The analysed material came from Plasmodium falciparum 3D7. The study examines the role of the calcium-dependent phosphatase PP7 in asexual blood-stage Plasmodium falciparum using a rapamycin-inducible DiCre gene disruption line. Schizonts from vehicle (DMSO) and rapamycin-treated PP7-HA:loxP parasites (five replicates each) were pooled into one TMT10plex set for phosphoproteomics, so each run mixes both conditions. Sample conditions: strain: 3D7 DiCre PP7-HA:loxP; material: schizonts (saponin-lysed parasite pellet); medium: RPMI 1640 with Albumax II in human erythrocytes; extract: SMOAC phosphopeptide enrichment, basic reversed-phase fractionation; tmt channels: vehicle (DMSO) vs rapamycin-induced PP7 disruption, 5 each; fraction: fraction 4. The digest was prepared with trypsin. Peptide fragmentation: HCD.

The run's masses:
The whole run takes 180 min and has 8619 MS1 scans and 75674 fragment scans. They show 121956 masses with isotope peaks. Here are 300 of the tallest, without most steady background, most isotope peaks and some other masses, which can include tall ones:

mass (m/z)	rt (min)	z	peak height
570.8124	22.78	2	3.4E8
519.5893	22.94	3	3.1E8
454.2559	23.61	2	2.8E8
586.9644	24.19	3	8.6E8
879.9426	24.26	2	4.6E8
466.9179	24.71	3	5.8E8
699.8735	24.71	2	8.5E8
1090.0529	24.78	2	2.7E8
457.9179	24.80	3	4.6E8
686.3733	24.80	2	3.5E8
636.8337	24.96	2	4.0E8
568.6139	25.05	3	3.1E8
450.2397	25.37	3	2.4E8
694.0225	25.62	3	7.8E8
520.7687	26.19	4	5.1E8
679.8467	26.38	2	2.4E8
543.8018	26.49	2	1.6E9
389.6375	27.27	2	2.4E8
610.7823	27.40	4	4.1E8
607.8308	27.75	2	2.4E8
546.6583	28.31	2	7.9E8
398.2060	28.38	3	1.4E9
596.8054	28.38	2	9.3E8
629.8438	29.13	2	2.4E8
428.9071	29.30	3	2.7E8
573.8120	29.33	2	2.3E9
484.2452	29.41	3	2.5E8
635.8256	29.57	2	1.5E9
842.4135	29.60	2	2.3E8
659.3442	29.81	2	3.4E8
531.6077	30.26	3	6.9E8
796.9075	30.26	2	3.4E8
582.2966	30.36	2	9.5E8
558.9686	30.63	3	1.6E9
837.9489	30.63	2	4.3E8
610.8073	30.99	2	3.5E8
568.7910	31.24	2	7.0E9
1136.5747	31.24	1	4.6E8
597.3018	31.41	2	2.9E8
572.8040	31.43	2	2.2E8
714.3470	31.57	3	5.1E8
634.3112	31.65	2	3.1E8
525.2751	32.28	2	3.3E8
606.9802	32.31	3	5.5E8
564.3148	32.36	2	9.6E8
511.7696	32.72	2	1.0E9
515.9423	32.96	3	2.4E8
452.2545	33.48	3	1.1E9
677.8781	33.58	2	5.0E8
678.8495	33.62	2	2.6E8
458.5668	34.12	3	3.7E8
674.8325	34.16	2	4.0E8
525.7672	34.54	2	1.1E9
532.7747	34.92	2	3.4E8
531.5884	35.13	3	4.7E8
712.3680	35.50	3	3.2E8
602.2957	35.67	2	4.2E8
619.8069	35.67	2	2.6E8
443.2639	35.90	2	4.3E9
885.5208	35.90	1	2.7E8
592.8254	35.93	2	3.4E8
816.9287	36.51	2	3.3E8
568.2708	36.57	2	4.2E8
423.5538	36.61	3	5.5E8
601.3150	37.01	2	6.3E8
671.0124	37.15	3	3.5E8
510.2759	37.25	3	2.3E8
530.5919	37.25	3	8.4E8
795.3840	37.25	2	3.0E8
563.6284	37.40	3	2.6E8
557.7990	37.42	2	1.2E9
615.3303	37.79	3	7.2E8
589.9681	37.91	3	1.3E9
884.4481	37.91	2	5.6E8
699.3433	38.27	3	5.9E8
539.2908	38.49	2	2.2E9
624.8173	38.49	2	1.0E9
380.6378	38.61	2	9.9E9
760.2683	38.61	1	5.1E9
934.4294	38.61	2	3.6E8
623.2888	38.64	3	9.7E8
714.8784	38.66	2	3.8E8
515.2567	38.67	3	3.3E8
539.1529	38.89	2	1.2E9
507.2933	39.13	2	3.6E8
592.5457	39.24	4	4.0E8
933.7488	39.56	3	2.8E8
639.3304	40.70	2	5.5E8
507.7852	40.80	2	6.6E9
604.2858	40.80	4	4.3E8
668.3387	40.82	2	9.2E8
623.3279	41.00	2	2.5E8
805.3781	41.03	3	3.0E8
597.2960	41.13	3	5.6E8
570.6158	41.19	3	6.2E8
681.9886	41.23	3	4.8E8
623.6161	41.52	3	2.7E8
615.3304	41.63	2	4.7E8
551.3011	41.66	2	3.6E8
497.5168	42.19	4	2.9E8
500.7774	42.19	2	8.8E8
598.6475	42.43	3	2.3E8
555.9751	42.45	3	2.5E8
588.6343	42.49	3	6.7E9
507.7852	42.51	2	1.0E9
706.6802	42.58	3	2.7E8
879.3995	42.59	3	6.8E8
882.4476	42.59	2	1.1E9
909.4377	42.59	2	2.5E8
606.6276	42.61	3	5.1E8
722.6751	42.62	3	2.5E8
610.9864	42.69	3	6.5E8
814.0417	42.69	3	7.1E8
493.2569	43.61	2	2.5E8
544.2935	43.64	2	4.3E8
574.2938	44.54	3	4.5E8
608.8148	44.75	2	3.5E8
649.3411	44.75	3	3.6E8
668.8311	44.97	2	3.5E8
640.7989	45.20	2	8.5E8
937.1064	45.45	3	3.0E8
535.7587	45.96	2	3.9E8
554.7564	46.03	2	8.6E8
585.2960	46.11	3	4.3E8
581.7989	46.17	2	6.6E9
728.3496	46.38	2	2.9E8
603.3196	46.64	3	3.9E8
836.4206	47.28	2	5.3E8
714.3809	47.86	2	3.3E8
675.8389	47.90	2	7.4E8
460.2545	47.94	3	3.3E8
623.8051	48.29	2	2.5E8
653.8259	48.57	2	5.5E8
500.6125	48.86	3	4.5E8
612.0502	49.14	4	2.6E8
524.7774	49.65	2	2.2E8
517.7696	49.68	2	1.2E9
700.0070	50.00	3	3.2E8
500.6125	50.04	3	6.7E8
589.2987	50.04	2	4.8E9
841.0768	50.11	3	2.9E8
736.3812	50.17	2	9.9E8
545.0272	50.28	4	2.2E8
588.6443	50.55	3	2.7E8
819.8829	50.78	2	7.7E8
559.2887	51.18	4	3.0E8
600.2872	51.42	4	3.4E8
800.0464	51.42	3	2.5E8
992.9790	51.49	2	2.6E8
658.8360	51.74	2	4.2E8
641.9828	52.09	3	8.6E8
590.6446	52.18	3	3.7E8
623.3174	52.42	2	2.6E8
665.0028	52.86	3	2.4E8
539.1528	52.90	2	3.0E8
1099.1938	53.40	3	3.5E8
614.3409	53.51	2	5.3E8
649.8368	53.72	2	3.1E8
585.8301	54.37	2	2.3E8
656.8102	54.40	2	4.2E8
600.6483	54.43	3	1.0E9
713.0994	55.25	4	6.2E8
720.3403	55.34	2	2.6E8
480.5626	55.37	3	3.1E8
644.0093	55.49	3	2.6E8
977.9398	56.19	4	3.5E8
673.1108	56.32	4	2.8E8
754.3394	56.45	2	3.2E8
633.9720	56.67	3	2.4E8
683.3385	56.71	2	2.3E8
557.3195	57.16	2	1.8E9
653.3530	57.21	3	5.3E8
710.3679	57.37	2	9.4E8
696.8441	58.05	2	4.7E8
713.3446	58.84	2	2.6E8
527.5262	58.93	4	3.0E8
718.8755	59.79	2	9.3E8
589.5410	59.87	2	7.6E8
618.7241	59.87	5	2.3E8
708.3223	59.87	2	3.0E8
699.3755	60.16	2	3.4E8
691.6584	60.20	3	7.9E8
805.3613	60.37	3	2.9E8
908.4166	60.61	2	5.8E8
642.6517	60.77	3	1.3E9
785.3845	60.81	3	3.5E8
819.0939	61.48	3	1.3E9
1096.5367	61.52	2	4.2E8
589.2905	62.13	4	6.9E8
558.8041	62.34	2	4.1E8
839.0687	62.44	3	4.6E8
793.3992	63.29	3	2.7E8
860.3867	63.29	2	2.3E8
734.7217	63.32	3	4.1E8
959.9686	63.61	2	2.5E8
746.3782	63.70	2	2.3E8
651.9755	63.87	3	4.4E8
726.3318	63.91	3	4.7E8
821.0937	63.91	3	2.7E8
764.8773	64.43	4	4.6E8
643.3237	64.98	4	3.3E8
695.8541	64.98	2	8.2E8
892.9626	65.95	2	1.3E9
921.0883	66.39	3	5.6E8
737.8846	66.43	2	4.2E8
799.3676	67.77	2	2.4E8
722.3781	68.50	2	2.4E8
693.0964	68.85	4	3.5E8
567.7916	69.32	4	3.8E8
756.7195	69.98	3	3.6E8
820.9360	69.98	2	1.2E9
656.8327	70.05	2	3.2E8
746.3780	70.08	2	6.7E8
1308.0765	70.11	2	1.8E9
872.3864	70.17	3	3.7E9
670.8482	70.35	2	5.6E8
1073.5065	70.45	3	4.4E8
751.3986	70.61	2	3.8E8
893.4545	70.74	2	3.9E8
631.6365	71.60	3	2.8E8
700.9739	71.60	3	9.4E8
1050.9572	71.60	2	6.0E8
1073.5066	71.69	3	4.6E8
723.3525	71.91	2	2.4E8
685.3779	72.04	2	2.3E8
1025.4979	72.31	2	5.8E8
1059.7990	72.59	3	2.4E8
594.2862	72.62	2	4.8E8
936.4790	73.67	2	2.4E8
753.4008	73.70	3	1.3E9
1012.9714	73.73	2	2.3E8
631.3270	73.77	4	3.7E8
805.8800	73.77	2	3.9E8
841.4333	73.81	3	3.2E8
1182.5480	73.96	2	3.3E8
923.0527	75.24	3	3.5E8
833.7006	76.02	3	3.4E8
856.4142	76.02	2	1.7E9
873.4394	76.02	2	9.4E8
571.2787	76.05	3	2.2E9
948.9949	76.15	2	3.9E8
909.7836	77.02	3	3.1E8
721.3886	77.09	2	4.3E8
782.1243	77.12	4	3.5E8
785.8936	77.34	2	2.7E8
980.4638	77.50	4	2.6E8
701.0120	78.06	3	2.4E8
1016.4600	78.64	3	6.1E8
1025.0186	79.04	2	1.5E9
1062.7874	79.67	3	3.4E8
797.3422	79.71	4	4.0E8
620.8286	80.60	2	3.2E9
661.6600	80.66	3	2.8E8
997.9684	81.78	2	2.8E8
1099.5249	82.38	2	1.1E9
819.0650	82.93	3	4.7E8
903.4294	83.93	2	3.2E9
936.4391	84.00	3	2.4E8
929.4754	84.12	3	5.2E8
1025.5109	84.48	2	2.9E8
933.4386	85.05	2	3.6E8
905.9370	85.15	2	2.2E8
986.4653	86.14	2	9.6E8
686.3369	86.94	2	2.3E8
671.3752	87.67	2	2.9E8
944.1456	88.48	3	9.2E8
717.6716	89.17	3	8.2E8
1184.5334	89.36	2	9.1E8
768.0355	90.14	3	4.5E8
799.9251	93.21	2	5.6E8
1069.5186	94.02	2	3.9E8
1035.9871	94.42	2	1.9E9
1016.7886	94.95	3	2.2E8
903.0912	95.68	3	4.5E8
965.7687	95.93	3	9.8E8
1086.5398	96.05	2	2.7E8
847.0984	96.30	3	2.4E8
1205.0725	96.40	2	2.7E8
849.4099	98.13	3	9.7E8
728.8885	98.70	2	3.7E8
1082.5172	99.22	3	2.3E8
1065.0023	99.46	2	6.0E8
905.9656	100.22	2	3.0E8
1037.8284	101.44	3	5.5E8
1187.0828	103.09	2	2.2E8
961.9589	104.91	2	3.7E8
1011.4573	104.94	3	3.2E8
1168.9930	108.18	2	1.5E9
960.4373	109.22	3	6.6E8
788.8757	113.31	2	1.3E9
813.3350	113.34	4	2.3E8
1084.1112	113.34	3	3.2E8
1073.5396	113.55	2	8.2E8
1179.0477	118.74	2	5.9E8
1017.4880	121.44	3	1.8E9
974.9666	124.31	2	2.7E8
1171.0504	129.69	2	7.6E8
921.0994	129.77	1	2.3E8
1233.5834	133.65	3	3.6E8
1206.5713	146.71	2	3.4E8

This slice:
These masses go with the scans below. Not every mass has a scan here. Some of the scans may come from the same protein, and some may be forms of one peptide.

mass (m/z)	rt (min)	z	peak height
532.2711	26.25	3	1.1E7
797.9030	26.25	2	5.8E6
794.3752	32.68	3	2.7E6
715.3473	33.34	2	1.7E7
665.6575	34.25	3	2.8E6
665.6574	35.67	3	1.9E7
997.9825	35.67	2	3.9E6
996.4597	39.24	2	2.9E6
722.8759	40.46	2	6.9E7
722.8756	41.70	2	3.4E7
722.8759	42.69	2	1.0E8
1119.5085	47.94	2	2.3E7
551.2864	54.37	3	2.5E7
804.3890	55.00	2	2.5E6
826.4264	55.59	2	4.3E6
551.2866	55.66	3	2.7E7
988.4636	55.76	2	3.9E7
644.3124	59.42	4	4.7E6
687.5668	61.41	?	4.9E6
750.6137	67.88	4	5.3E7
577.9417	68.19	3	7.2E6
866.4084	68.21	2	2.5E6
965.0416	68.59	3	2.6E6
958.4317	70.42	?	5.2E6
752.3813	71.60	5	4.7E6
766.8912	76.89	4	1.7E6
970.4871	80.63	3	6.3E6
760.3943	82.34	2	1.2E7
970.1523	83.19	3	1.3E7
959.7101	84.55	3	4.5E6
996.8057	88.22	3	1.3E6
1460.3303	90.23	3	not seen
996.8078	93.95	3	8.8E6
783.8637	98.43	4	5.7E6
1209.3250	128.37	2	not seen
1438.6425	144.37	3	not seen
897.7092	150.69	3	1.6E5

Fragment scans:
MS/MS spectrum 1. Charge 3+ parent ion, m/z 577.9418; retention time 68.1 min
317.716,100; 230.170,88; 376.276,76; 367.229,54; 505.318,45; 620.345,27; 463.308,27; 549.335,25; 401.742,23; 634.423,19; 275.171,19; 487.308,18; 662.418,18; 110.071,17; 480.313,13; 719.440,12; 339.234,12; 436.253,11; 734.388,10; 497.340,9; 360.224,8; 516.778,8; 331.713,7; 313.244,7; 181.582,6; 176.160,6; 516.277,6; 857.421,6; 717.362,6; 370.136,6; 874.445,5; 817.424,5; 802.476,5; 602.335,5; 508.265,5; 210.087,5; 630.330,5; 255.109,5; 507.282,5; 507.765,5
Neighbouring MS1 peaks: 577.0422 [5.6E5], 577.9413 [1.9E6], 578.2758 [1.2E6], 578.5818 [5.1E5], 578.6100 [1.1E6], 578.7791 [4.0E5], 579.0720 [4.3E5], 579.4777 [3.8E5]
Peak labels:
y1	376.276
y2	505.318
y3	620.345
y4	734.388
b1	367.229
b2	480.313
b5	817.424
y2-H2O	487.308
y3-H2O	602.335
y4-NH3	717.362
y6-H3PO4	874.445
b3-H3PO4	549.335
b3-H3PO4++	275.171
b4-H3PO4	662.418
b4-H3PO4++	331.713
b5-H3PO4	719.440
b5-H3PO4++	360.224
a1	339.234
H immonium	110.071
whole tag	230.170
Suggested sequence: [TMT6plex]-HLS[Phospho]LGT[Phospho]NDEK[TMT6plex] - 0.99
Protein: Uncharacterized protein (PF3D7_1318000, Q8IED6)

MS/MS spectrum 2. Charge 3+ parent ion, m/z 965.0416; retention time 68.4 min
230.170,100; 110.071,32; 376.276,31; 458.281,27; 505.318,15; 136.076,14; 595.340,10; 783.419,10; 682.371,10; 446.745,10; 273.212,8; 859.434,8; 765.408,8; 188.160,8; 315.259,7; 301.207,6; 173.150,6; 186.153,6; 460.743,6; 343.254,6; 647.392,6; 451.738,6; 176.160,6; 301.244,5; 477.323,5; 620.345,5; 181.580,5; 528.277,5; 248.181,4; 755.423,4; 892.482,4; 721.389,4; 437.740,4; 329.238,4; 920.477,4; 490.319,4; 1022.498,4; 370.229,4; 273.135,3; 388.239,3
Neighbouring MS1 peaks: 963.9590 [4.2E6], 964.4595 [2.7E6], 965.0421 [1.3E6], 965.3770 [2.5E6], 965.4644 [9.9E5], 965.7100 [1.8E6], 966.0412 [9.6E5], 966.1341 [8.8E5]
Peak labels:
y1	376.276
y2	505.318
y3	620.345
y4	721.389
b1	343.254
b2	458.281
b3	595.340
b4	682.371
b5	783.419
b6	920.477
b6++	460.743
b5-H2O	765.408
b6-H2O++	451.738
a1	315.259
a5	755.423
a6	892.482
H immonium	110.071
Y immonium	136.076
whole tag	230.170
Suggested sequence: [TMT6plex]-IDHSTHYM[Oxidation]YS[Phospho]DYS[Phospho]S[Phospho]TDEK[TMT6plex] - 0.10; [TMT6plex]-IDHSTHYM[Oxidation]YSDY[Phospho]S[Phospho]S[Phospho]TDEK[TMT6plex] - 0.10; [TMT6plex]-IDHSTHYM[Oxidation]YS[Phospho]DY[Phospho]SS[Phospho]TDEK[TMT6plex] - 0.05; [TMT6plex]-IDHSTHYM[Oxidation]YS[Phospho]DY[Phospho]S[Phospho]STDEK[TMT6plex] - 0.05; none of these - 0.70
Protein: High mobility group protein B3, putative (PF3D7_1205800, Q8I5Y7), if the peptide is right

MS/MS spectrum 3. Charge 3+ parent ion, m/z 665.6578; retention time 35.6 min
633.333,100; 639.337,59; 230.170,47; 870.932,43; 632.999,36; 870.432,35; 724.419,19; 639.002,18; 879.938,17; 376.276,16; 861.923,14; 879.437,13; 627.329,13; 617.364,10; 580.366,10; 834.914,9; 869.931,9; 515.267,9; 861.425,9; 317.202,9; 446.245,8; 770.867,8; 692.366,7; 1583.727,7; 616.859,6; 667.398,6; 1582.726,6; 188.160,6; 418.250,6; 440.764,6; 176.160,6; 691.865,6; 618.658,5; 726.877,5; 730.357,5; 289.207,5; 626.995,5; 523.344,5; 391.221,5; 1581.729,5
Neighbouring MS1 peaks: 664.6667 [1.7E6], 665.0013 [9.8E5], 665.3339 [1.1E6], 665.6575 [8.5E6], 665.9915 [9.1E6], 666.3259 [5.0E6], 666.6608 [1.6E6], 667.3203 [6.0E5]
Peak labels:
y1	376.276
y2	523.344
y3	580.366
y4	667.398
y5	724.419
y6++	440.764
y12++	691.865
b1	317.202
b2	446.245
b3-H3PO4	515.267
b6-H3PO4	730.357
a1	289.207
a2	418.250
p-H3PO4+++	632.999
whole tag	230.170
y12++ iso1	692.366
Suggested sequence: [TMT6plex]-SES[Phospho]GGTTGERGSGFK[TMT6plex] - 0.95
Protein: High mobility group protein B3, putative (PF3D7_1205800, Q8I5Y7)

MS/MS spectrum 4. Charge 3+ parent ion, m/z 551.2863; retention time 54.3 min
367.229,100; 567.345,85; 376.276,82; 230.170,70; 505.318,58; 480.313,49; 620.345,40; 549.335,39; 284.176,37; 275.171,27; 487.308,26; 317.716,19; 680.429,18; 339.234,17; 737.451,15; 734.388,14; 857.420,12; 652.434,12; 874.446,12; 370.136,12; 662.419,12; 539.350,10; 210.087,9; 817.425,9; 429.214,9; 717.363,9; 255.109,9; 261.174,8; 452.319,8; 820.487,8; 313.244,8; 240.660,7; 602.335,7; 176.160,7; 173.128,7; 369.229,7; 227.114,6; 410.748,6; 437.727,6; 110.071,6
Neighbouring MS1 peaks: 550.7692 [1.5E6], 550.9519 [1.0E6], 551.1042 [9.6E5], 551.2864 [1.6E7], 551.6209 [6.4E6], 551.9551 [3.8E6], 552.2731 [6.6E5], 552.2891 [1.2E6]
Compared with scan 1, this peptide measures about 79.97 Da lighter. Shared peaks include scan 1's b1, b2, y1, y2, y3 and y4. Moved by the same mass: that scan's b5 to 737.451.
Peak labels:
y1	376.276
y2	505.318
y3	620.345
y4	734.388
y9+++	429.214
b1	367.229
b2	480.313
b2++	240.660
b3	567.345
b3++	284.176
b4	680.429
b5	737.451
b5++	369.229
y2-H2O	487.308
y3-H2O	602.335
y4-NH3	717.363
y5-H3PO4	817.425
y6-H3PO4	874.446
y6-H3PO4++	437.727
b3-H2O	549.335
b3-H2O++	275.171
b4-H2O	662.419
b6-H3PO4	820.487
b6-H3PO4++	410.748
a1	339.234
a2	452.319
a3	539.350
a4	652.434
H immonium	110.071
whole tag	230.170
Suggested sequence: [TMT6plex]-HLSLGT[Phospho]NDEK[TMT6plex] - 0.99
Protein: Uncharacterized protein (PF3D7_1318000, Q8IED6)

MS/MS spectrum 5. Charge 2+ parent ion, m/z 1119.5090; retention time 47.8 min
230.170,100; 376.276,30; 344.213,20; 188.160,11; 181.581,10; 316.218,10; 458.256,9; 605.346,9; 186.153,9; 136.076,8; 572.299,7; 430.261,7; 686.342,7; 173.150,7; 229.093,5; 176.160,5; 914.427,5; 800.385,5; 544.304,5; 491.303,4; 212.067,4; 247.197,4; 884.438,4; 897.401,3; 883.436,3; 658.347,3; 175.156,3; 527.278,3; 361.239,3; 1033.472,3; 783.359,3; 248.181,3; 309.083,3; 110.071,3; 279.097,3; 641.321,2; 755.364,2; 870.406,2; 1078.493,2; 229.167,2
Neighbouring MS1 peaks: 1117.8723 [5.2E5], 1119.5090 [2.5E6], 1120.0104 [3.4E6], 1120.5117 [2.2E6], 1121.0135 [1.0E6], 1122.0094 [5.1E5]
Peak labels:
y1	376.276
y2	491.303
y3	605.346
y5	883.436
b1	344.213
b2	458.256
b3	572.299
b4	686.342
b5	800.385
b6	914.427
b5-NH3	783.359
b6-NH3	897.401
a1	316.218
a2	430.261
a3	544.304
a4	658.347
NN internal	229.093
YD internal	279.097
Y immonium	136.076
whole tag	230.170
y5 iso1	884.438
Suggested sequence: [TMT6plex]-NNNNNNYYDYDNDK[TMT6plex] - 0.99
Protein: Oocyst capsule protein (PF3D7_0419400, Q8I1P3)

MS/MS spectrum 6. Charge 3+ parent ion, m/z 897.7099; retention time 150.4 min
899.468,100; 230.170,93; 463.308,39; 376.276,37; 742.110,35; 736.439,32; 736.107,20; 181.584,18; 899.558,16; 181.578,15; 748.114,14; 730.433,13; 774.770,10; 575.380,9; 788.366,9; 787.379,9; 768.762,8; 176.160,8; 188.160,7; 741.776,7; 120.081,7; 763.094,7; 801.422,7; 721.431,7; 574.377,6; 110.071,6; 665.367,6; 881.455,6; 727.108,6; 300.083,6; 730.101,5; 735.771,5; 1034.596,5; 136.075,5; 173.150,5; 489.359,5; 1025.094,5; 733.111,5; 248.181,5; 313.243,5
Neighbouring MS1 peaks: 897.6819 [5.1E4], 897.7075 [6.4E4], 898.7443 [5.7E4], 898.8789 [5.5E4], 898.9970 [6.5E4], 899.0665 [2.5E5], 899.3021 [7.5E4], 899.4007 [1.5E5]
Peak labels: no ion series assigned
Suggested sequence: no confident match

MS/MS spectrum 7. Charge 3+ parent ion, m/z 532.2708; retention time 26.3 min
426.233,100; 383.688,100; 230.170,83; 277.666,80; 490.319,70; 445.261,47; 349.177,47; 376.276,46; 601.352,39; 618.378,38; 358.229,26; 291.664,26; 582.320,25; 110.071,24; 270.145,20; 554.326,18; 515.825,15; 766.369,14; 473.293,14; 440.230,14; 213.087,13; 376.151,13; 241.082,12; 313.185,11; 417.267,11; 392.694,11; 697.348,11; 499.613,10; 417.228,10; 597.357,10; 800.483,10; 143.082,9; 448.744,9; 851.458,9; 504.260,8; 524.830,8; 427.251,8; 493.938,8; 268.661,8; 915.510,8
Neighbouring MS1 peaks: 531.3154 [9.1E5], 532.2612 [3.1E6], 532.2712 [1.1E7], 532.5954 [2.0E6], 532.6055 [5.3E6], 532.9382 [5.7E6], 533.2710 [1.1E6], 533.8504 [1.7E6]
Peak labels:
y1	376.276
y2	490.319
y3	618.378
b1	358.229
b2	445.261
b3	582.320
b3++	291.664
b4	697.348
b4++	349.177
y2-NH3	473.293
y3-NH3	601.352
y5-H3PO4	800.483
y6-H3PO4	915.510
b2-H2O	427.251
b5-H3PO4	766.369
b5-H3PO4++	383.688
b6-H3PO4++	440.230
b7-H3PO4++	504.260
a2	417.267
a3	554.326
p-H3PO4+++	499.613
H immonium	110.071
whole tag	230.170
Suggested sequence: [TMT6plex]-QSHDS[Phospho]LQNK[TMT6plex] - 0.99
Protein: Uncharacterized protein (PF3D7_1318000, Q8IED6)

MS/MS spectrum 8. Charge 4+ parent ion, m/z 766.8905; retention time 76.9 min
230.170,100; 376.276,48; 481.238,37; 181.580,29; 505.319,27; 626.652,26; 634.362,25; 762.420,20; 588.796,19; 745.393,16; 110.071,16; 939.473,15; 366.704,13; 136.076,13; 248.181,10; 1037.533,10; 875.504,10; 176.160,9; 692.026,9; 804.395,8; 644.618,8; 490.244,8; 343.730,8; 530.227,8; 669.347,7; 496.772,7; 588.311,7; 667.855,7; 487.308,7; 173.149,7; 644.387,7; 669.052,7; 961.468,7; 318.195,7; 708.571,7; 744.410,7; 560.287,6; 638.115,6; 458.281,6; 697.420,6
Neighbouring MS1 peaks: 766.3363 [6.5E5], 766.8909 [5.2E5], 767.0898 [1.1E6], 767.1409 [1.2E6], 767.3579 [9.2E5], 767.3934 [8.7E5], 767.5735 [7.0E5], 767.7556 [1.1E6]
Peak labels:
y1	376.276
y2	505.319
y3	634.362
y4	762.420
y5	875.504
b6++	530.227
y2-H2O	487.308
y4-H2O	744.410
y4-NH3	745.393
b4-H3PO4++	366.704
b6-H3PO4	961.468
b6-H3PO4++	481.238
b12-H3PO4++	939.473
Y immonium	136.076
whole tag	230.170
Suggested sequence: [TMT6plex]-RNYS[Phospho]NDISEK[TMT6plex]DDLTIQEEK[TMT6plex] - 0.90
Protein: Uncharacterized protein (PF3D7_1127900, Q8II84)

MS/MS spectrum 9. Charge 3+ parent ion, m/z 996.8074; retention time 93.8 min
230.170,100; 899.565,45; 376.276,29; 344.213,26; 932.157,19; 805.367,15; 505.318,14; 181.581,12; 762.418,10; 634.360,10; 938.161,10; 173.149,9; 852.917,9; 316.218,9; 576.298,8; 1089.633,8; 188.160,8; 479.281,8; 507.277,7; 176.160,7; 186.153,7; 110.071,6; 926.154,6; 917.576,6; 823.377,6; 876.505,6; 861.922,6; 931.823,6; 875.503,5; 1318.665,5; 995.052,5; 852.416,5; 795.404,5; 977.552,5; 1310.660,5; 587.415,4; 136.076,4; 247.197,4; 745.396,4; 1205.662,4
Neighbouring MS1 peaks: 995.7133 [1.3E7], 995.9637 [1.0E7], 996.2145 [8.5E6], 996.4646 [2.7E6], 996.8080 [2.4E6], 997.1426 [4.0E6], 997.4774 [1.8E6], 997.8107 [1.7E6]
Against scan 8, this peptide measures about 76.13 Da lighter. The peaks in common include that scan's y1, y2, y3, y4 and y5.
Peak labels:
y1	376.276
y2	505.318
y3	634.360
y4	762.418
y5	875.503
y7	1089.633
b1	344.213
b2	507.277
y4-NH3	745.396
b3-H3PO4	576.298
b5-H3PO4	805.367
a1	316.218
a2	479.281
Y immonium	136.076
whole tag	230.170
Suggested sequence: [TMT6plex]-NYS[Phospho]NDIS[Phospho]EK[TMT6plex]DDLTIQEEK[TMT6plex] - 0.90; [TMT6plex]-NYS[Phospho]NDISEK[TMT6plex]DDLT[Phospho]IQEEK[TMT6plex] - 0.05
Protein: Uncharacterized protein (PF3D7_1127900, Q8II84)

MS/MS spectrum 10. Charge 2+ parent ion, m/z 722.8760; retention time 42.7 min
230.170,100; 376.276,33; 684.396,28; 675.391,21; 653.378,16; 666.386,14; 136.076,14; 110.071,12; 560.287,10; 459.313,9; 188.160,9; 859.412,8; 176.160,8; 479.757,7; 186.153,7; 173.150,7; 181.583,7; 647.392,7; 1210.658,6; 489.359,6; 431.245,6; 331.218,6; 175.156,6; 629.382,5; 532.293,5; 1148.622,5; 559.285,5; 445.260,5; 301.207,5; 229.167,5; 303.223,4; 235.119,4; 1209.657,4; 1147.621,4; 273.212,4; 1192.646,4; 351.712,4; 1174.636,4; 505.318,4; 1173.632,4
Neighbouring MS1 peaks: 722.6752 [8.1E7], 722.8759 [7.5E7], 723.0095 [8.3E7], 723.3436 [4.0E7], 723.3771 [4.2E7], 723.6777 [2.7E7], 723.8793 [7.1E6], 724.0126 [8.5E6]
Peak labels:
y1	376.276
y2	489.359
b1	331.218
b2	445.260
a1	303.223
whole tag	230.170
Suggested sequence: [TMT6plex]-TNTS[Phospho]NELK[TMT6plex] - 0.45; [TMT6plex]-TNT[Phospho]SNELK[TMT6plex] - 0.45
Protein: 60S ribosomal protein L6, putative (PF3D7_1338200, A0A5K1K8V8)

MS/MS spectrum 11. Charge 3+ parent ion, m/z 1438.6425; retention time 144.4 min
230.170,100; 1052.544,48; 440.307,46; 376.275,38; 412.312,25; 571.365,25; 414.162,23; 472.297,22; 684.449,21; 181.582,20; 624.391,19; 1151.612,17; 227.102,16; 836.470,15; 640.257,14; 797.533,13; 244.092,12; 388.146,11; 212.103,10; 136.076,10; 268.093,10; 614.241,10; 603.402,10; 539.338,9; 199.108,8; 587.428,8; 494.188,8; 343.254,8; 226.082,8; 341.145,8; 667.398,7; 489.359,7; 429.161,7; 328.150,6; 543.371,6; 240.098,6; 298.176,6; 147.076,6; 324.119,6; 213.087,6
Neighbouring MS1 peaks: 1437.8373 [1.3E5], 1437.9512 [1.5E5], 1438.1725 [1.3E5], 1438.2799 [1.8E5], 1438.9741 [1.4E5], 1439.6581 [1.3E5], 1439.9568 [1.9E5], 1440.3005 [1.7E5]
Peak labels: no ion series assigned
Suggested sequence: no peptide assigned

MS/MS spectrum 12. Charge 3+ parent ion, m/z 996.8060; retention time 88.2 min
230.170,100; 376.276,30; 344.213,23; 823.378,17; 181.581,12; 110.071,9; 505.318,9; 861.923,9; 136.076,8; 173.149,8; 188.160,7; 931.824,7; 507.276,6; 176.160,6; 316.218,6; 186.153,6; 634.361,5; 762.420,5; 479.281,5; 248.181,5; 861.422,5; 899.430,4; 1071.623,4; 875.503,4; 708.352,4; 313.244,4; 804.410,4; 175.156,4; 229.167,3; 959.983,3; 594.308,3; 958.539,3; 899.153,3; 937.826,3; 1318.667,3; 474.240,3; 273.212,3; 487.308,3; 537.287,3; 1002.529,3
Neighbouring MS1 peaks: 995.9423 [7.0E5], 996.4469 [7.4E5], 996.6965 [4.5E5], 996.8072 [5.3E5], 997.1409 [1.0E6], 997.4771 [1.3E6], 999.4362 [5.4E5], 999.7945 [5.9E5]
The same precursor as scan 9, but 6 min earlier. A modification may sit on another residue here, which would move the fragments between the two sites. Recurring here: that scan's b1, b2, y1, y2, y3, y4 and y5.
Peak labels:
y1	376.276
y2	505.318
y3	634.361
y4	762.420
y5	875.503
b1	344.213
b2	507.276
b3	594.308
b4	708.352
b5	823.378
y2-H2O	487.308
y6-H3PO4	958.539
y7-H3PO4	1071.623
b11-H3PO4++	861.422
a1	316.218
a2	479.281
Y immonium	136.076
whole tag	230.170
b11-H3PO4++ iso1	861.923
Suggested sequence: [TMT6plex]-NYSNDIS[Phospho]EK[TMT6plex]DDLT[Phospho]IQEEK[TMT6plex] - 0.99
Protein: Uncharacterized protein (PF3D7_1127900, Q8II84)

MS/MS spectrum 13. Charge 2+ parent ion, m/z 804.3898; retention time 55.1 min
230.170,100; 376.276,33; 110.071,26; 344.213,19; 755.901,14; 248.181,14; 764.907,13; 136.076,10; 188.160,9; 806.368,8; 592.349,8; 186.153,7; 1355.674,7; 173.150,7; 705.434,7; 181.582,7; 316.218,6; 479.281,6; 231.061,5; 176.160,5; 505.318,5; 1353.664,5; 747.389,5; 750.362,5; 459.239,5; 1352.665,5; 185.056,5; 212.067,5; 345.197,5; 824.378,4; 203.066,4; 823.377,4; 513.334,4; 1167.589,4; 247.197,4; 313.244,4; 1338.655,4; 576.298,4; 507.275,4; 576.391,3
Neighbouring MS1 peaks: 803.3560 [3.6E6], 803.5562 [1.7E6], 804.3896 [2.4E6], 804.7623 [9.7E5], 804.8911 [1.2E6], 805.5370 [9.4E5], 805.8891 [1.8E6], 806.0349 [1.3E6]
Compared with scan 12, this peptide measures about 1380.63 Da lighter. The peaks in common include scan 12's b1, b2, y1 and y2.
Peak labels:
y1	376.276
y2	505.318
y3	592.349
y4	705.434
b1	344.213
b2	507.275
y6-NH3++	459.239
b3-H3PO4	576.298
a1	316.218
a2	479.281
Y immonium	136.076
whole tag	230.170
Suggested sequence: [TMT6plex]-NYS[Phospho]NDISEK[TMT6plex] - 0.95
Protein: Uncharacterized protein (PF3D7_1127900, Q8II84)

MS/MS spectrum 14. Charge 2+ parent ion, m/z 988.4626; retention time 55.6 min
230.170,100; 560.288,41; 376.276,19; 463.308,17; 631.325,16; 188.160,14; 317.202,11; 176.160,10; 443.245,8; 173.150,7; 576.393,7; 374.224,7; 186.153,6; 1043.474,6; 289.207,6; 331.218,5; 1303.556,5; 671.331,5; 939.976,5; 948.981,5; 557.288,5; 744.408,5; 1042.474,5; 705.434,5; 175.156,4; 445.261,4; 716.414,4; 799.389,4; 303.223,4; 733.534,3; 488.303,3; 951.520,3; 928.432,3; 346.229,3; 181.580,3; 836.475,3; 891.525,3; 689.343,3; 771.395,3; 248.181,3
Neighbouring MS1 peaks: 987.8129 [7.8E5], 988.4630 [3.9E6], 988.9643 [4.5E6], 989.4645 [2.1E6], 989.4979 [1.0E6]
Peak labels:
y1	376.276
y2	463.308
y3	576.393
y4	705.434
y5	836.475
b1	317.202
b2	374.224
b3-H3PO4	443.245
b4-H3PO4	557.288
b5-H3PO4	671.331
b6-H3PO4	799.389
b7-H3PO4	928.432
b8-H3PO4	1042.474
a1	289.207
a2	346.229
whole tag	230.170
b8-H3PO4 iso1	1043.474
Suggested sequence: [TMT6plex]-SGS[Phospho]NNQENMEISK[TMT6plex] - 0.99
Protein: Uncharacterized protein (PF3D7_1127900, Q8II84)

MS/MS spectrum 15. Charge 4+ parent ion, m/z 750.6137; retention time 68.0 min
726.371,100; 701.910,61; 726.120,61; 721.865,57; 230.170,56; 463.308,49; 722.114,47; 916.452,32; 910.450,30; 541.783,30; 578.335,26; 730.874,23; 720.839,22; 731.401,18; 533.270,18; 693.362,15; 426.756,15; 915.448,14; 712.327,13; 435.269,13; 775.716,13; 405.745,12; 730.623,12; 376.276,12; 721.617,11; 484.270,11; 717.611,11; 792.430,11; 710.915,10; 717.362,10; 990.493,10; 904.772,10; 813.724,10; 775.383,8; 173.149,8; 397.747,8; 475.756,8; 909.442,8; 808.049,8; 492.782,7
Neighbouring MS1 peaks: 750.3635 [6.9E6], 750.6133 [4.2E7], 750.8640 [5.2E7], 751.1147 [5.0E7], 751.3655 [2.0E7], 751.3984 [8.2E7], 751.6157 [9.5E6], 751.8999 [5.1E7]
Peak labels: no ion series assigned
Suggested sequence: no reliable match

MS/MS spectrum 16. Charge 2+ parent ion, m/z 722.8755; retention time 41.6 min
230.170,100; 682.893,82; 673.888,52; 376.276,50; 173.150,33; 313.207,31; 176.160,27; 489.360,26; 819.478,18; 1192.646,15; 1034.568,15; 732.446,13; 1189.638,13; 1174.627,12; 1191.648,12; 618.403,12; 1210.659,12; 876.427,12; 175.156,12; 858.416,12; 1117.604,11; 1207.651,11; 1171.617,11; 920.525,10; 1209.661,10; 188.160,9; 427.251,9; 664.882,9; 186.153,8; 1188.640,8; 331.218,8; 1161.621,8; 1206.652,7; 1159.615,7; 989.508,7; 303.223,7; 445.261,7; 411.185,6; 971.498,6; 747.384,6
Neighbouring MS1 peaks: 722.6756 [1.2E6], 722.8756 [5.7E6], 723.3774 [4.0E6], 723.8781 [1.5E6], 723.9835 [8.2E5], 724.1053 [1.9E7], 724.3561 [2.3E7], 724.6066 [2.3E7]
Peak labels:
y1	376.276
y2	489.360
y3	618.403
y4	732.446
y5	819.478
y6	920.525
y7	1034.568
b1	411.185
b2-H3PO4	427.251
b6-H3PO4	858.416
b7-H3PO4	971.498
p-H3PO4++	673.888
whole tag	230.170
Suggested sequence: [TMT6plex]-T[Phospho]NTSNELK[TMT6plex] - 0.98
Protein: 60S ribosomal protein L6, putative (PF3D7_1338200, A0A5K1K8V8)

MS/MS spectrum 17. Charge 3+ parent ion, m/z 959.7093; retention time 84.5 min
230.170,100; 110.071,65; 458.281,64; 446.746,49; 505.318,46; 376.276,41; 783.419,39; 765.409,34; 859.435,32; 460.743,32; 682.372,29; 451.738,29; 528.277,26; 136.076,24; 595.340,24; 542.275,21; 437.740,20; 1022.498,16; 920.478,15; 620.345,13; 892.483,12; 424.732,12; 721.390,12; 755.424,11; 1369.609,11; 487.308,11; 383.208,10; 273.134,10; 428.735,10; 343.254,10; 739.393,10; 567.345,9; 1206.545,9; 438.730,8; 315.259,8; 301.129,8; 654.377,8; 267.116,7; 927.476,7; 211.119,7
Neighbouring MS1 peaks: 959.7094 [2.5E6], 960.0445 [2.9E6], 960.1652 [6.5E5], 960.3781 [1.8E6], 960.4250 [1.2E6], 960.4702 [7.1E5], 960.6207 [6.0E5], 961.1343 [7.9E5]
Peak labels:
y1	376.276
y2	505.318
y3	620.345
y4	721.390
b1	343.254
b2	458.281
b3	595.340
b4	682.372
b5	783.419
b6	920.478
b6++	460.743
b7++	542.275
y2-H2O	487.308
b5-H2O	765.409
b5-H2O++	383.208
b6-H2O++	451.738
a1	315.259
a3	567.345
a4	654.377
a5	755.424
a6	892.483
HY-CO internal	273.134
HY internal	301.129
H immonium	110.071
Y immonium	136.076
whole tag	230.170
Suggested sequence: [TMT6plex]-IDHSTHYMYS[Phospho]DY[Phospho]SS[Phospho]TDEK[TMT6plex] - 0.15; [TMT6plex]-IDHSTHYMYS[Phospho]DYS[Phospho]S[Phospho]TDEK[TMT6plex] - 0.15; [TMT6plex]-IDHSTHYMYSDY[Phospho]S[Phospho]S[Phospho]TDEK[TMT6plex] - 0.10; [TMT6plex]-IDHSTHYMYS[Phospho]DY[Phospho]S[Phospho]STDEK[TMT6plex] - 0.10; none of these - 0.50
Protein: High mobility group protein B3, putative (PF3D7_1205800, Q8I5Y7), if the peptide is right

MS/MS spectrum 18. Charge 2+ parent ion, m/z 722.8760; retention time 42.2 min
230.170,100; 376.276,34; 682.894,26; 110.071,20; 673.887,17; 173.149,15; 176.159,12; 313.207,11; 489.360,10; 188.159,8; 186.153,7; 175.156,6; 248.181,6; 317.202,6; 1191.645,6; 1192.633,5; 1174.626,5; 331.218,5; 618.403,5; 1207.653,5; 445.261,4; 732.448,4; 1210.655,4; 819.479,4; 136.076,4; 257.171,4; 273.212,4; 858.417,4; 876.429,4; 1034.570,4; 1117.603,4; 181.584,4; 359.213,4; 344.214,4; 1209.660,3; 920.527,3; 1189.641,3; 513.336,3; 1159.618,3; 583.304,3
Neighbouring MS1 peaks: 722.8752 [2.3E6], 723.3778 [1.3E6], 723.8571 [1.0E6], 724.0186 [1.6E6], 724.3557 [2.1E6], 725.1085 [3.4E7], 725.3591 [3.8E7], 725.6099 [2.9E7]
The same precursor as scan 16. A modification may sit on another residue here, which would move the fragments between the two sites. The peaks in common include scan 16's y1, y2, y3, y4 and y5.
Peak labels:
y1	376.276
y2	489.360
y3	618.403
y4	732.448
y5	819.479
b1	331.218
b2	445.261
b6-H3PO4	858.417
p-H3PO4++	673.887
whole tag	230.170
Suggested sequence: [TMT6plex]-TNT[Phospho]SNELK[TMT6plex] - 0.60; [TMT6plex]-T[Phospho]NTSNELK[TMT6plex] - 0.35
Protein: 60S ribosomal protein L6, putative (PF3D7_1338200, A0A5K1K8V8)

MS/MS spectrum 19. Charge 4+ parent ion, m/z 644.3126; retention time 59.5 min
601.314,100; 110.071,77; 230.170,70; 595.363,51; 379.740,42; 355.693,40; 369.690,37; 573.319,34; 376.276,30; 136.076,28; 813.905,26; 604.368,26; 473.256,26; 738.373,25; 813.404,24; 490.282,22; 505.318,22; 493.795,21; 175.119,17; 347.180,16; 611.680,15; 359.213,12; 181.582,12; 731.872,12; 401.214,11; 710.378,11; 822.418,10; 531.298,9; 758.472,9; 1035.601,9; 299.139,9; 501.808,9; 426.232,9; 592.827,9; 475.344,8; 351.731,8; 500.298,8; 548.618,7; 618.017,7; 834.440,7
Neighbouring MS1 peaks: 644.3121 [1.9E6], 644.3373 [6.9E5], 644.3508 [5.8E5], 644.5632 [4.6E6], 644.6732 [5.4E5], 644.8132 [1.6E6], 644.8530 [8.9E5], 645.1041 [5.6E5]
Peak labels:
y1	175.119
y3	401.214
y4	758.472
y4++	379.740
y6++	493.795
b1	359.213
b2	473.256
b3	601.314
b4	738.373
b4++	369.690
b5++	426.232
y8-H3PO4++	592.827
y10-H3PO4++	731.872
y11-H3PO4++	813.404
a3	573.319
a4	710.378
H immonium	110.071
Y immonium	136.076
whole tag	230.170
y11-H3PO4++ iso1	813.905
Suggested sequence: [TMT6plex]-ENQHIYYDT[Phospho]DLDK[TMT6plex]PER - 0.98
Protein: High mobility group protein B3, putative (PF3D7_1205800, Q8I5Y7)

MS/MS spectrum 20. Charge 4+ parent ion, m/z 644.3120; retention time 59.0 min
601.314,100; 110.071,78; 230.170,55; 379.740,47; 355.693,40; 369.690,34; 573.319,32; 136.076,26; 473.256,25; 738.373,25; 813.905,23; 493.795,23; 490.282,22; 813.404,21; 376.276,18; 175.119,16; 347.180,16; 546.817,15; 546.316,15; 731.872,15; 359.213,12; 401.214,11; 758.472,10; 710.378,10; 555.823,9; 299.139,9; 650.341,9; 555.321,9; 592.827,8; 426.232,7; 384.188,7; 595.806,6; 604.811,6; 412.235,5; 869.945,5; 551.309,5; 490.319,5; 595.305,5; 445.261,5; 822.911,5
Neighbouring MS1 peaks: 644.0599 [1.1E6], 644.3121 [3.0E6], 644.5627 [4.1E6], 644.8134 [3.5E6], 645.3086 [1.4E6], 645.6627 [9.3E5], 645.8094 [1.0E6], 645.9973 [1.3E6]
The same precursor as scan 19. Recurring here: scan 19's b4, b4++, b5++, y1, y3, y4, y4++ and y6++.
Peak labels:
y1	175.119
y3	401.214
y4	758.472
y4++	379.740
y6++	493.795
y7++	551.309
b1	359.213
b2	473.256
b3	601.314
b4	738.373
b4++	369.690
b5++	426.232
y3-NH3	384.188
y8-H3PO4++	592.827
y9-H3PO4++	650.341
y10-H3PO4++	731.872
y11-H3PO4++	813.404
y12-H3PO4++	869.945
a2	445.261
a3	573.319
a4	710.378
H immonium	110.071
Y immonium	136.076
whole tag	230.170
y11-H3PO4++ iso1	813.905
Suggested sequence: [TMT6plex]-ENQHIYYDT[Phospho]DLDK[TMT6plex]PER - 0.99
Protein: High mobility group protein B3, putative (PF3D7_1205800, Q8I5Y7)

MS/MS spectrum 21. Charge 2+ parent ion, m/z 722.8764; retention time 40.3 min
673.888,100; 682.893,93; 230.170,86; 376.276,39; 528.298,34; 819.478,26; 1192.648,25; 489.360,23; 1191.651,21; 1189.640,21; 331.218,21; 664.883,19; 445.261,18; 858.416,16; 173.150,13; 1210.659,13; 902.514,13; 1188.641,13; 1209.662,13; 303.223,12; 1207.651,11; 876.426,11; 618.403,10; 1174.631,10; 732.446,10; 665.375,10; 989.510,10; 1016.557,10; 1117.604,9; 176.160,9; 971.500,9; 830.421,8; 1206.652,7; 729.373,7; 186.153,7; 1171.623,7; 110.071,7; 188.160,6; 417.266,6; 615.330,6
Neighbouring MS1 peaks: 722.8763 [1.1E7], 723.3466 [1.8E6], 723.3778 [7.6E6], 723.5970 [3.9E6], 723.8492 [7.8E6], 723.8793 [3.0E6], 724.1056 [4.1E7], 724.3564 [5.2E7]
The same precursor as scan 16. A modification may sit on another residue here, which would move the fragments between the two sites. Shared peaks include scan 16's y1, y2, y3, y4 and y5.
Peak labels:
y1	376.276
y2	489.360
y3	618.403
y4	732.446
y5	819.478
b1	331.218
b2	445.261
y6-H3PO4	902.514
y7-H3PO4	1016.557
b3-H3PO4	528.298
b4-H3PO4	615.330
b5-H3PO4	729.373
b6-H3PO4	858.416
b7-H3PO4	971.500
a1	303.223
a2	417.266
p-H3PO4++	673.888
whole tag	230.170
Suggested sequence: [TMT6plex]-TNT[Phospho]SNELK[TMT6plex] - 0.95
Protein: 60S ribosomal protein L6, putative (PF3D7_1338200, A0A5K1K8V8)

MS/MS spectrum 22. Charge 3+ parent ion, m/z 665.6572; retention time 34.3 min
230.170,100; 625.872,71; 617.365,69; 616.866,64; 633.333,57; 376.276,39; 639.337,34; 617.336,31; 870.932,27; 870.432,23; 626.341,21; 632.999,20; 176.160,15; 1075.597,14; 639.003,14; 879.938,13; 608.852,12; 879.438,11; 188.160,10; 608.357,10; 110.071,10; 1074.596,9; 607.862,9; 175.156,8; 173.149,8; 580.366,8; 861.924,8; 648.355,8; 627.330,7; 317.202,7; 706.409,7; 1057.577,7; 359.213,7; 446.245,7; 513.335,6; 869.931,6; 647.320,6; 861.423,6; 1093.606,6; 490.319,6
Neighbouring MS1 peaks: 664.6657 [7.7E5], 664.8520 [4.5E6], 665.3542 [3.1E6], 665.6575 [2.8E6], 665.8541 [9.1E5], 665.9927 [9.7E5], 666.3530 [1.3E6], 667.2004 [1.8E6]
Same precursor as scan 3. A modification may sit on another residue here, which would move the fragments between the two sites. Shared peaks include that scan's b1, b2, y1 and y3.
Peak labels:
y1	376.276
y3	580.366
b1	317.202
b2	446.245
b5	647.320
y5-H3PO4	706.409
p-H3PO4+++	632.999
whole tag	230.170
Suggested sequence: [TMT6plex]-SESGGTTGERGS[Phospho]GFK[TMT6plex] - 0.55; [TMT6plex]-SESGGT[Phospho]TGERGSGFK[TMT6plex] - 0.20; [TMT6plex]-SESGGTT[Phospho]GERGSGFK[TMT6plex] - 0.10; none of these - 0.15
Protein: High mobility group protein B3, putative (PF3D7_1205800, Q8I5Y7)

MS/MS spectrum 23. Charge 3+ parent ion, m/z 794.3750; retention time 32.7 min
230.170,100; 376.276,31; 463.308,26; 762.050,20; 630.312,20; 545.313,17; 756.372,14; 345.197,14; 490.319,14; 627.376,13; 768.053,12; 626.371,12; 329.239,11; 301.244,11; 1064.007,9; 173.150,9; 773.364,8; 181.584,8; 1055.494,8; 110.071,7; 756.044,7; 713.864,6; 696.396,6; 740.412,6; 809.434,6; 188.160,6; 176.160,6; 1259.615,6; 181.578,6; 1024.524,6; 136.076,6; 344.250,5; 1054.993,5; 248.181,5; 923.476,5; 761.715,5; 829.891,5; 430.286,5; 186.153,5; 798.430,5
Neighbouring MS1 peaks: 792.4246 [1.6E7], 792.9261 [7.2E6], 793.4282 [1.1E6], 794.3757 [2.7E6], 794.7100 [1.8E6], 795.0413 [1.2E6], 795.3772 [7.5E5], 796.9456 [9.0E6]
Peak labels:
y1	376.276
y2	463.308
y3	626.371
y4	740.412
b1	329.239
b2	430.286
b3	545.313
b9	1259.615
b9++	630.312
y5-H3PO4	809.434
y6-H3PO4	923.476
y7-H3PO4	1024.524
b5-NH3	798.430
a1	301.244
p-H3PO4+++	761.715
Y immonium	136.076
whole tag	230.170
Suggested sequence: [TMT6plex]-VTDRNNTNDTNS[Phospho]NYSK[TMT6plex] - 0.98
Protein: High mobility group protein B3, putative (PF3D7_1205800, Q8I5Y7)

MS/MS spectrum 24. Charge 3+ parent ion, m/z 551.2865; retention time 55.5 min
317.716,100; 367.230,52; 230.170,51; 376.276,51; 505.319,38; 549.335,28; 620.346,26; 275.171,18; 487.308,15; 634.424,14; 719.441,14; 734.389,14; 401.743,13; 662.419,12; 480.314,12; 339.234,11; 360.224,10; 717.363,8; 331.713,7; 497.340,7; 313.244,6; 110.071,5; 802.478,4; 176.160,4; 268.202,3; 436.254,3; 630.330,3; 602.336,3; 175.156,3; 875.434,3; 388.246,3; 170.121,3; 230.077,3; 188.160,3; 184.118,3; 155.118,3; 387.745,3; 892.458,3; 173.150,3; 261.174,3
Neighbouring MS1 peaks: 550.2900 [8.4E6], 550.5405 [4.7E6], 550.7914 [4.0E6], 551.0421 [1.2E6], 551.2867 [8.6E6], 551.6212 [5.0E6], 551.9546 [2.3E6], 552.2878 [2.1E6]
The same precursor as scan 4. A modification may sit on another residue here, which would move the fragments between the two sites. Shared peaks include that scan's b1, b2, y1, y2, y3 and y4.
Peak labels:
y1	376.276
y2	505.319
y3	620.346
y4	734.389
y6	892.458
b1	367.230
b1++	184.118
b2	480.314
y2-H2O	487.308
y3-H2O	602.336
y4-NH3	717.363
y6-NH3	875.434
b3-H3PO4	549.335
b3-H3PO4++	275.171
b4-H3PO4	662.419
b4-H3PO4++	331.713
b5-H3PO4	719.441
b5-H3PO4++	360.224
a1	339.234
ND internal	230.077
H immonium	110.071
whole tag	230.170
Suggested sequence: [TMT6plex]-HLS[Phospho]LGTNDEK[TMT6plex] - 0.99
Protein: Uncharacterized protein (PF3D7_1318000, Q8IED6)

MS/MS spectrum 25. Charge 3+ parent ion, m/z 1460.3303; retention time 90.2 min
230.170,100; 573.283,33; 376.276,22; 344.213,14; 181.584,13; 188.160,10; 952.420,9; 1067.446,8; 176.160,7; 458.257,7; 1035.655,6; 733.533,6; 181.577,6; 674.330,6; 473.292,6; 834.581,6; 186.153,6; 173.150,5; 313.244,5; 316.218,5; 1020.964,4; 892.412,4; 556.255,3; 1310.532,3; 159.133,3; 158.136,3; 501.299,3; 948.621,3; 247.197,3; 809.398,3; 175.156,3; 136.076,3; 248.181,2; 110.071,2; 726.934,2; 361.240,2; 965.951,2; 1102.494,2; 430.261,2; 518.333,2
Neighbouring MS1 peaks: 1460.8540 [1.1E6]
Peak labels:
y1	376.276
y2	733.533
b1	344.213
b3	573.283
b9	1310.532
b3-NH3	556.255
a1	316.218
whole tag	230.170
Suggested sequence: [TMT6plex]-NDNLNNDNS[Phospho]LFNSQM[Oxidation]DNNENETNVET[Phospho]LFK[TMT6plex]K[TMT6plex] - 0.20; [TMT6plex]-NDNLNNDNS[Phospho]LFNS[Phospho]QM[Oxidation]DNNENETNVETLFK[TMT6plex]K[TMT6plex] - 0.15; [TMT6plex]-NDNLNNDNS[Phospho]LFNSQM[Oxidation]DNNENET[Phospho]NVETLFK[TMT6plex]K[TMT6plex] - 0.10; [TMT6plex]-NDNLNNDNSLFNS[Phospho]QM[Oxidation]DNNENETNVET[Phospho]LFK[TMT6plex]K[TMT6plex] - 0.05; none of these - 0.50
Protein: Exoribonuclease II (PF3D7_0906000, C0H520), if the peptide is right

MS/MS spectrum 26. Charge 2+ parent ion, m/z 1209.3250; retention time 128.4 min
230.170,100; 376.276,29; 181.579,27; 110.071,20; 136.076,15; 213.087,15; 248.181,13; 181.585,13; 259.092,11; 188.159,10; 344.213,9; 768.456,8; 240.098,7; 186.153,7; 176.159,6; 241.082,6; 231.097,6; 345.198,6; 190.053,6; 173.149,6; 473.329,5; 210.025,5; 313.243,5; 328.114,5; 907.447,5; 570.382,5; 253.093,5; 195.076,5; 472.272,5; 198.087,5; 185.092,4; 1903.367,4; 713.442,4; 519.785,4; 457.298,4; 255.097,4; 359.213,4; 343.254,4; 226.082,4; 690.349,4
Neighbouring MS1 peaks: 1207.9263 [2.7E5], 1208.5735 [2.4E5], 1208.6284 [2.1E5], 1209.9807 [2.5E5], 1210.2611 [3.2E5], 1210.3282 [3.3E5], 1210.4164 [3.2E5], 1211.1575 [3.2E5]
Peak labels: no ion series assigned
Suggested sequence: not identified

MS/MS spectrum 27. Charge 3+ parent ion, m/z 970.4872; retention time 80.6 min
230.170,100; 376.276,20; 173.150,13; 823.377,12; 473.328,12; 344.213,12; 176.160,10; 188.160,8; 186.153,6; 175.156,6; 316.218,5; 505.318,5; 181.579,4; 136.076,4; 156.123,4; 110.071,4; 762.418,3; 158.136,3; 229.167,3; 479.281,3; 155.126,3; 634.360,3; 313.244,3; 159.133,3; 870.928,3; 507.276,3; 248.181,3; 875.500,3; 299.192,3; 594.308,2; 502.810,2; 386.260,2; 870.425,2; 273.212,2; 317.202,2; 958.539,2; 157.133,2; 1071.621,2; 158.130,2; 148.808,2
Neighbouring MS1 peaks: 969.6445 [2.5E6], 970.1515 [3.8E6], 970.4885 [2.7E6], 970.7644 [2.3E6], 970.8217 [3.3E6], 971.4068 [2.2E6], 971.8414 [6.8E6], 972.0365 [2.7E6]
Peak labels:
y1	376.276
y2	505.318
y3	634.360
y4	762.418
y5	875.500
b1	344.213
b2	507.276
b3	594.308
b5	823.377
b11++	870.425
y6-H3PO4	958.539
y7-H3PO4	1071.621
a1	316.218
a2	479.281
Y immonium	136.076
whole tag	230.170
b11++ iso1	870.928
Suggested sequence: [TMT6plex]-NYSNDISEK[TMT6plex]DDLT[Phospho]IQEEK[TMT6plex] with an M+1 precursor - 0.98
Protein: Uncharacterized protein (PF3D7_1127900, Q8II84)

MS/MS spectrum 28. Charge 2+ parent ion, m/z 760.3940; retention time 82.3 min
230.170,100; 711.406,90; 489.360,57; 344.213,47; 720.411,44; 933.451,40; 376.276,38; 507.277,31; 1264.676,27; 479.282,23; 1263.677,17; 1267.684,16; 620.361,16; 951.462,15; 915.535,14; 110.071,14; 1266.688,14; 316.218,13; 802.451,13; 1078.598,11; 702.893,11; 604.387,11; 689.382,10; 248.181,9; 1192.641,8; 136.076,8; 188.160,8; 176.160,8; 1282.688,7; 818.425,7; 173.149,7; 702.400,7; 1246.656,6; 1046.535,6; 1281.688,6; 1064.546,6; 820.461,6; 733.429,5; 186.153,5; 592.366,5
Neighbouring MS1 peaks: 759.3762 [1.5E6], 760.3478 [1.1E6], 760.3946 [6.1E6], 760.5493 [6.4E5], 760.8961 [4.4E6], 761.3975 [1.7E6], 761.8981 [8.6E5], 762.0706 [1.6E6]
Peak labels:
y1	376.276
y2	489.360
y3	604.387
y4	733.429
b1	344.213
b2	507.277
b3	620.361
y5-H3PO4	802.451
y6-H3PO4	915.535
y7-H3PO4	1078.598
b4-H3PO4	689.382
b5-H3PO4	818.425
b6-H3PO4	933.451
b7-H3PO4	1046.535
a1	316.218
a2	479.282
a3	592.366
p-H3PO4++	711.406
Y immonium	136.076
whole tag	230.170
Suggested sequence: [TMT6plex]-NYLS[Phospho]EDIK[TMT6plex] - 0.99
Protein: Protein phosphatase 2C (Q8I895)

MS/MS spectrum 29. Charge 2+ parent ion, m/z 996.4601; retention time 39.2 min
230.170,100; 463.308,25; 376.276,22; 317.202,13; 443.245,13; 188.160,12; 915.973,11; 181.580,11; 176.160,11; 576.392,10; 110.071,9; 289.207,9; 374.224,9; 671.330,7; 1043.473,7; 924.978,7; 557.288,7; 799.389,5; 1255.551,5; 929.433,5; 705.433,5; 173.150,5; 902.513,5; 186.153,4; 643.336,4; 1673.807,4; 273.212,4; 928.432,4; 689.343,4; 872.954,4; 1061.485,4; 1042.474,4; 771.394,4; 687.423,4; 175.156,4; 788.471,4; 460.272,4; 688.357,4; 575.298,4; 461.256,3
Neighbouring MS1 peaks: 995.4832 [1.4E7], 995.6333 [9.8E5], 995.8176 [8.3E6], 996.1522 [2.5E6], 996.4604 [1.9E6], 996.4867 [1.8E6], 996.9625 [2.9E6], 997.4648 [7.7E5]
Compared with scan 14, this peptide measures about 16.00 Da heavier. Shared peaks include scan 14's b1, b2, y1, y2, y3 and y4.
Peak labels:
y1	376.276
y2	463.308
y3	576.392
y4	705.433
b1	317.202
b2	374.224
y4-H2O	687.423
y5-CH4SO	788.471
y6-CH4SO	902.513
b3-H3PO4	443.245
b4-H3PO4	557.288
b5-H3PO4	671.330
b6-H3PO4	799.389
b7-H3PO4	928.432
b8-H3PO4	1042.474
a1	289.207
whole tag	230.170
b7-H3PO4 iso1	929.433
Suggested sequence: [TMT6plex]-SGS[Phospho]NNQENM[Oxidation]EISK[TMT6plex] - 0.99
Protein: Uncharacterized protein (PF3D7_1127900, Q8II84)

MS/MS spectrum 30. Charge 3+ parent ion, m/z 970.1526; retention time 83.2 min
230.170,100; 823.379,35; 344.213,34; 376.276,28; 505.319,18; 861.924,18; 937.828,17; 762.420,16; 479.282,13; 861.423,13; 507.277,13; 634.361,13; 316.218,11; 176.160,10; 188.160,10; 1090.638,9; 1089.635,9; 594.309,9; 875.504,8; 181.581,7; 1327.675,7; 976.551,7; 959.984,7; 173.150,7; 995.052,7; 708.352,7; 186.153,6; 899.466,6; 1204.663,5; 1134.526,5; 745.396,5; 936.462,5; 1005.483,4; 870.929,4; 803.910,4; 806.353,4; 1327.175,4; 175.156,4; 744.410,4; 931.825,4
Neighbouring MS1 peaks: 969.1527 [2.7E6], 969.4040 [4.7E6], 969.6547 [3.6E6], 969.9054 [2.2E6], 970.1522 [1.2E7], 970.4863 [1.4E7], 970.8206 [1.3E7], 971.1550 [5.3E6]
Against scan 12, this peptide measures about 79.96 Da lighter. Shared peaks include scan 12's b3, b4, b5, y1, y2, y3, y4 and y5.
Peak labels:
y1	376.276
y2	505.319
y3	634.361
y4	762.420
y5	875.504
y6	976.551
y7	1089.635
y8	1204.663
b1	344.213
b2	507.277
b3	594.309
b4	708.352
b5	823.379
b6	936.462
y4-H2O	744.410
y4-NH3	745.396
b5-NH3	806.353
b7-H3PO4	1005.483
b8-H3PO4	1134.526
b10-H3PO4++	803.910
b11-H3PO4++	861.423
a1	316.218
a2	479.282
whole tag	230.170
b11-H3PO4++ iso1	861.924
y7 iso1	1090.638
Suggested sequence: [TMT6plex]-NYSNDIS[Phospho]EK[TMT6plex]DDLTIQEEK[TMT6plex] - 0.99
Protein: Uncharacterized protein (PF3D7_1127900, Q8II84)

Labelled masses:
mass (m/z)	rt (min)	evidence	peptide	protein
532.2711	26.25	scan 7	[TMT6plex]-QSHDS[Phospho]LQNK[TMT6plex]	Uncharacterized protein (Q8IED6)
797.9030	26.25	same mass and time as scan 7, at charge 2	[TMT6plex]-QSHDS[Phospho]LQNK[TMT6plex]	Uncharacterized protein (Q8IED6)
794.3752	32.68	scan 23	[TMT6plex]-VTDRNNTNDTNS[Phospho]NYSK[TMT6plex]	High mobility group protein B3, putative (Q8I5Y7)
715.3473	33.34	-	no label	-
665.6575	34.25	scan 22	[TMT6plex]-SESGGTTGERGS[Phospho]GFK[TMT6plex] (site uncertain)	High mobility group protein B3, putative (Q8I5Y7)
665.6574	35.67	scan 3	[TMT6plex]-SES[Phospho]GGTTGERGSGFK[TMT6plex]	High mobility group protein B3, putative (Q8I5Y7)
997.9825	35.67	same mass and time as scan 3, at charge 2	[TMT6plex]-SES[Phospho]GGTTGERGSGFK[TMT6plex]	High mobility group protein B3, putative (Q8I5Y7)
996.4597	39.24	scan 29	[TMT6plex]-SGS[Phospho]NNQENM[Oxidation]EISK[TMT6plex]	Uncharacterized protein (Q8II84)
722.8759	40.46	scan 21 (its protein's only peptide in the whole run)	[TMT6plex]-TNT[Phospho]SNELK[TMT6plex]	60S ribosomal protein L6, putative (A0A5K1K8V8) (rests on one peptide)
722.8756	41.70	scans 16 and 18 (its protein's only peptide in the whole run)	[TMT6plex]-T[Phospho]NTSNELK[TMT6plex]	60S ribosomal protein L6, putative (A0A5K1K8V8) (rests on one peptide)
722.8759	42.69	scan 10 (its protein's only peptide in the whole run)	[TMT6plex]-TNTS[Phospho]NELK[TMT6plex] (site uncertain)	60S ribosomal protein L6, putative (A0A5K1K8V8) (rests on one peptide)
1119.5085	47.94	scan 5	[TMT6plex]-NNNNNNYYDYDNDK[TMT6plex]	Oocyst capsule protein (Q8I1P3)
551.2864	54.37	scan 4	[TMT6plex]-HLSLGT[Phospho]NDEK[TMT6plex]	Uncharacterized protein (Q8IED6)
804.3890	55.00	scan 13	[TMT6plex]-NYS[Phospho]NDISEK[TMT6plex]	Uncharacterized protein (Q8II84)
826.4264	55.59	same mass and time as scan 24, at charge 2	[TMT6plex]-HLS[Phospho]LGTNDEK[TMT6plex]	Uncharacterized protein (Q8IED6)
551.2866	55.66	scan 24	[TMT6plex]-HLS[Phospho]LGTNDEK[TMT6plex]	Uncharacterized protein (Q8IED6)
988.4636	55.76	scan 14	[TMT6plex]-SGS[Phospho]NNQENMEISK[TMT6plex]	Uncharacterized protein (Q8II84)
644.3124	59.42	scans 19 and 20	[TMT6plex]-ENQHIYYDT[Phospho]DLDK[TMT6plex]PER	High mobility group protein B3, putative (Q8I5Y7)
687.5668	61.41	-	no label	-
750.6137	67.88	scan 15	no label	-
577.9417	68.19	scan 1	[TMT6plex]-HLS[Phospho]LGT[Phospho]NDEK[TMT6plex]	Uncharacterized protein (Q8IED6)
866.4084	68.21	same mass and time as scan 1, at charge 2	[TMT6plex]-HLS[Phospho]LGT[Phospho]NDEK[TMT6plex]	Uncharacterized protein (Q8IED6)
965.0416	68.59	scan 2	[TMT6plex]-IDHSTHYM[Oxidation]YS[Phospho]DYS[Phospho]S[Phospho]TDEK[TMT6plex] (only a guess)	High mobility group protein B3, putative (Q8I5Y7), if the peptide is right
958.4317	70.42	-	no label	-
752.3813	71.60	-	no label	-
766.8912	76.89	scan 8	[TMT6plex]-RNYS[Phospho]NDISEK[TMT6plex]DDLTIQEEK[TMT6plex]	Uncharacterized protein (Q8II84)
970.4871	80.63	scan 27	[TMT6plex]-NYSNDISEK[TMT6plex]DDLT[Phospho]IQEEK[TMT6plex] with an M+1 precursor	Uncharacterized protein (Q8II84)
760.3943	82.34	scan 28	[TMT6plex]-NYLS[Phospho]EDIK[TMT6plex]	Protein phosphatase 2C (Q8I895)
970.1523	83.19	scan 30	[TMT6plex]-NYSNDIS[Phospho]EK[TMT6plex]DDLTIQEEK[TMT6plex]	Uncharacterized protein (Q8II84)
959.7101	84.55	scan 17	[TMT6plex]-IDHSTHYMYS[Phospho]DY[Phospho]SS[Phospho]TDEK[TMT6plex] (only a guess)	High mobility group protein B3, putative (Q8I5Y7), if the peptide is right
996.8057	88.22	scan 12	[TMT6plex]-NYSNDIS[Phospho]EK[TMT6plex]DDLT[Phospho]IQEEK[TMT6plex]	Uncharacterized protein (Q8II84)
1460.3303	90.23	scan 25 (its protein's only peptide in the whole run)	[TMT6plex]-NDNLNNDNS[Phospho]LFNSQM[Oxidation]DNNENETNVET[Phospho]LFK[TMT6plex]K[TMT6plex] (only a guess)	Exoribonuclease II (C0H520), if the peptide is right (rests on one peptide)
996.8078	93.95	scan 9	[TMT6plex]-NYS[Phospho]NDIS[Phospho]EK[TMT6plex]DDLTIQEEK[TMT6plex] (site uncertain)	Uncharacterized protein (Q8II84)
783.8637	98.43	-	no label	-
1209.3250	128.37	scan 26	no label	-
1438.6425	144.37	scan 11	no label	-
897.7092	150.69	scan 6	no label	-

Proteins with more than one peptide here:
- Scans 1, 4, 7 and 24: 2 peptides of Uncharacterized protein (PF3D7_1318000, Q8IED6). These scans cover residues 163-171 and 177-186 of its 192 residues.
- Scans 3, 19, 20, 22 and 23: 3 peptides of High mobility group protein B3, putative (PF3D7_1205800, Q8I5Y7). These scans cover residues 274-289, 963-977 and 1869-1884 of its 2284 residues. Scans 2 and 17 may belong here too.
- Scans 8, 9, 12, 13, 14, 27, 29 and 30: 4 peptides of Uncharacterized protein (PF3D7_1127900, Q8II84). These scans cover residues 121-139 and 262-274 of its 409 residues.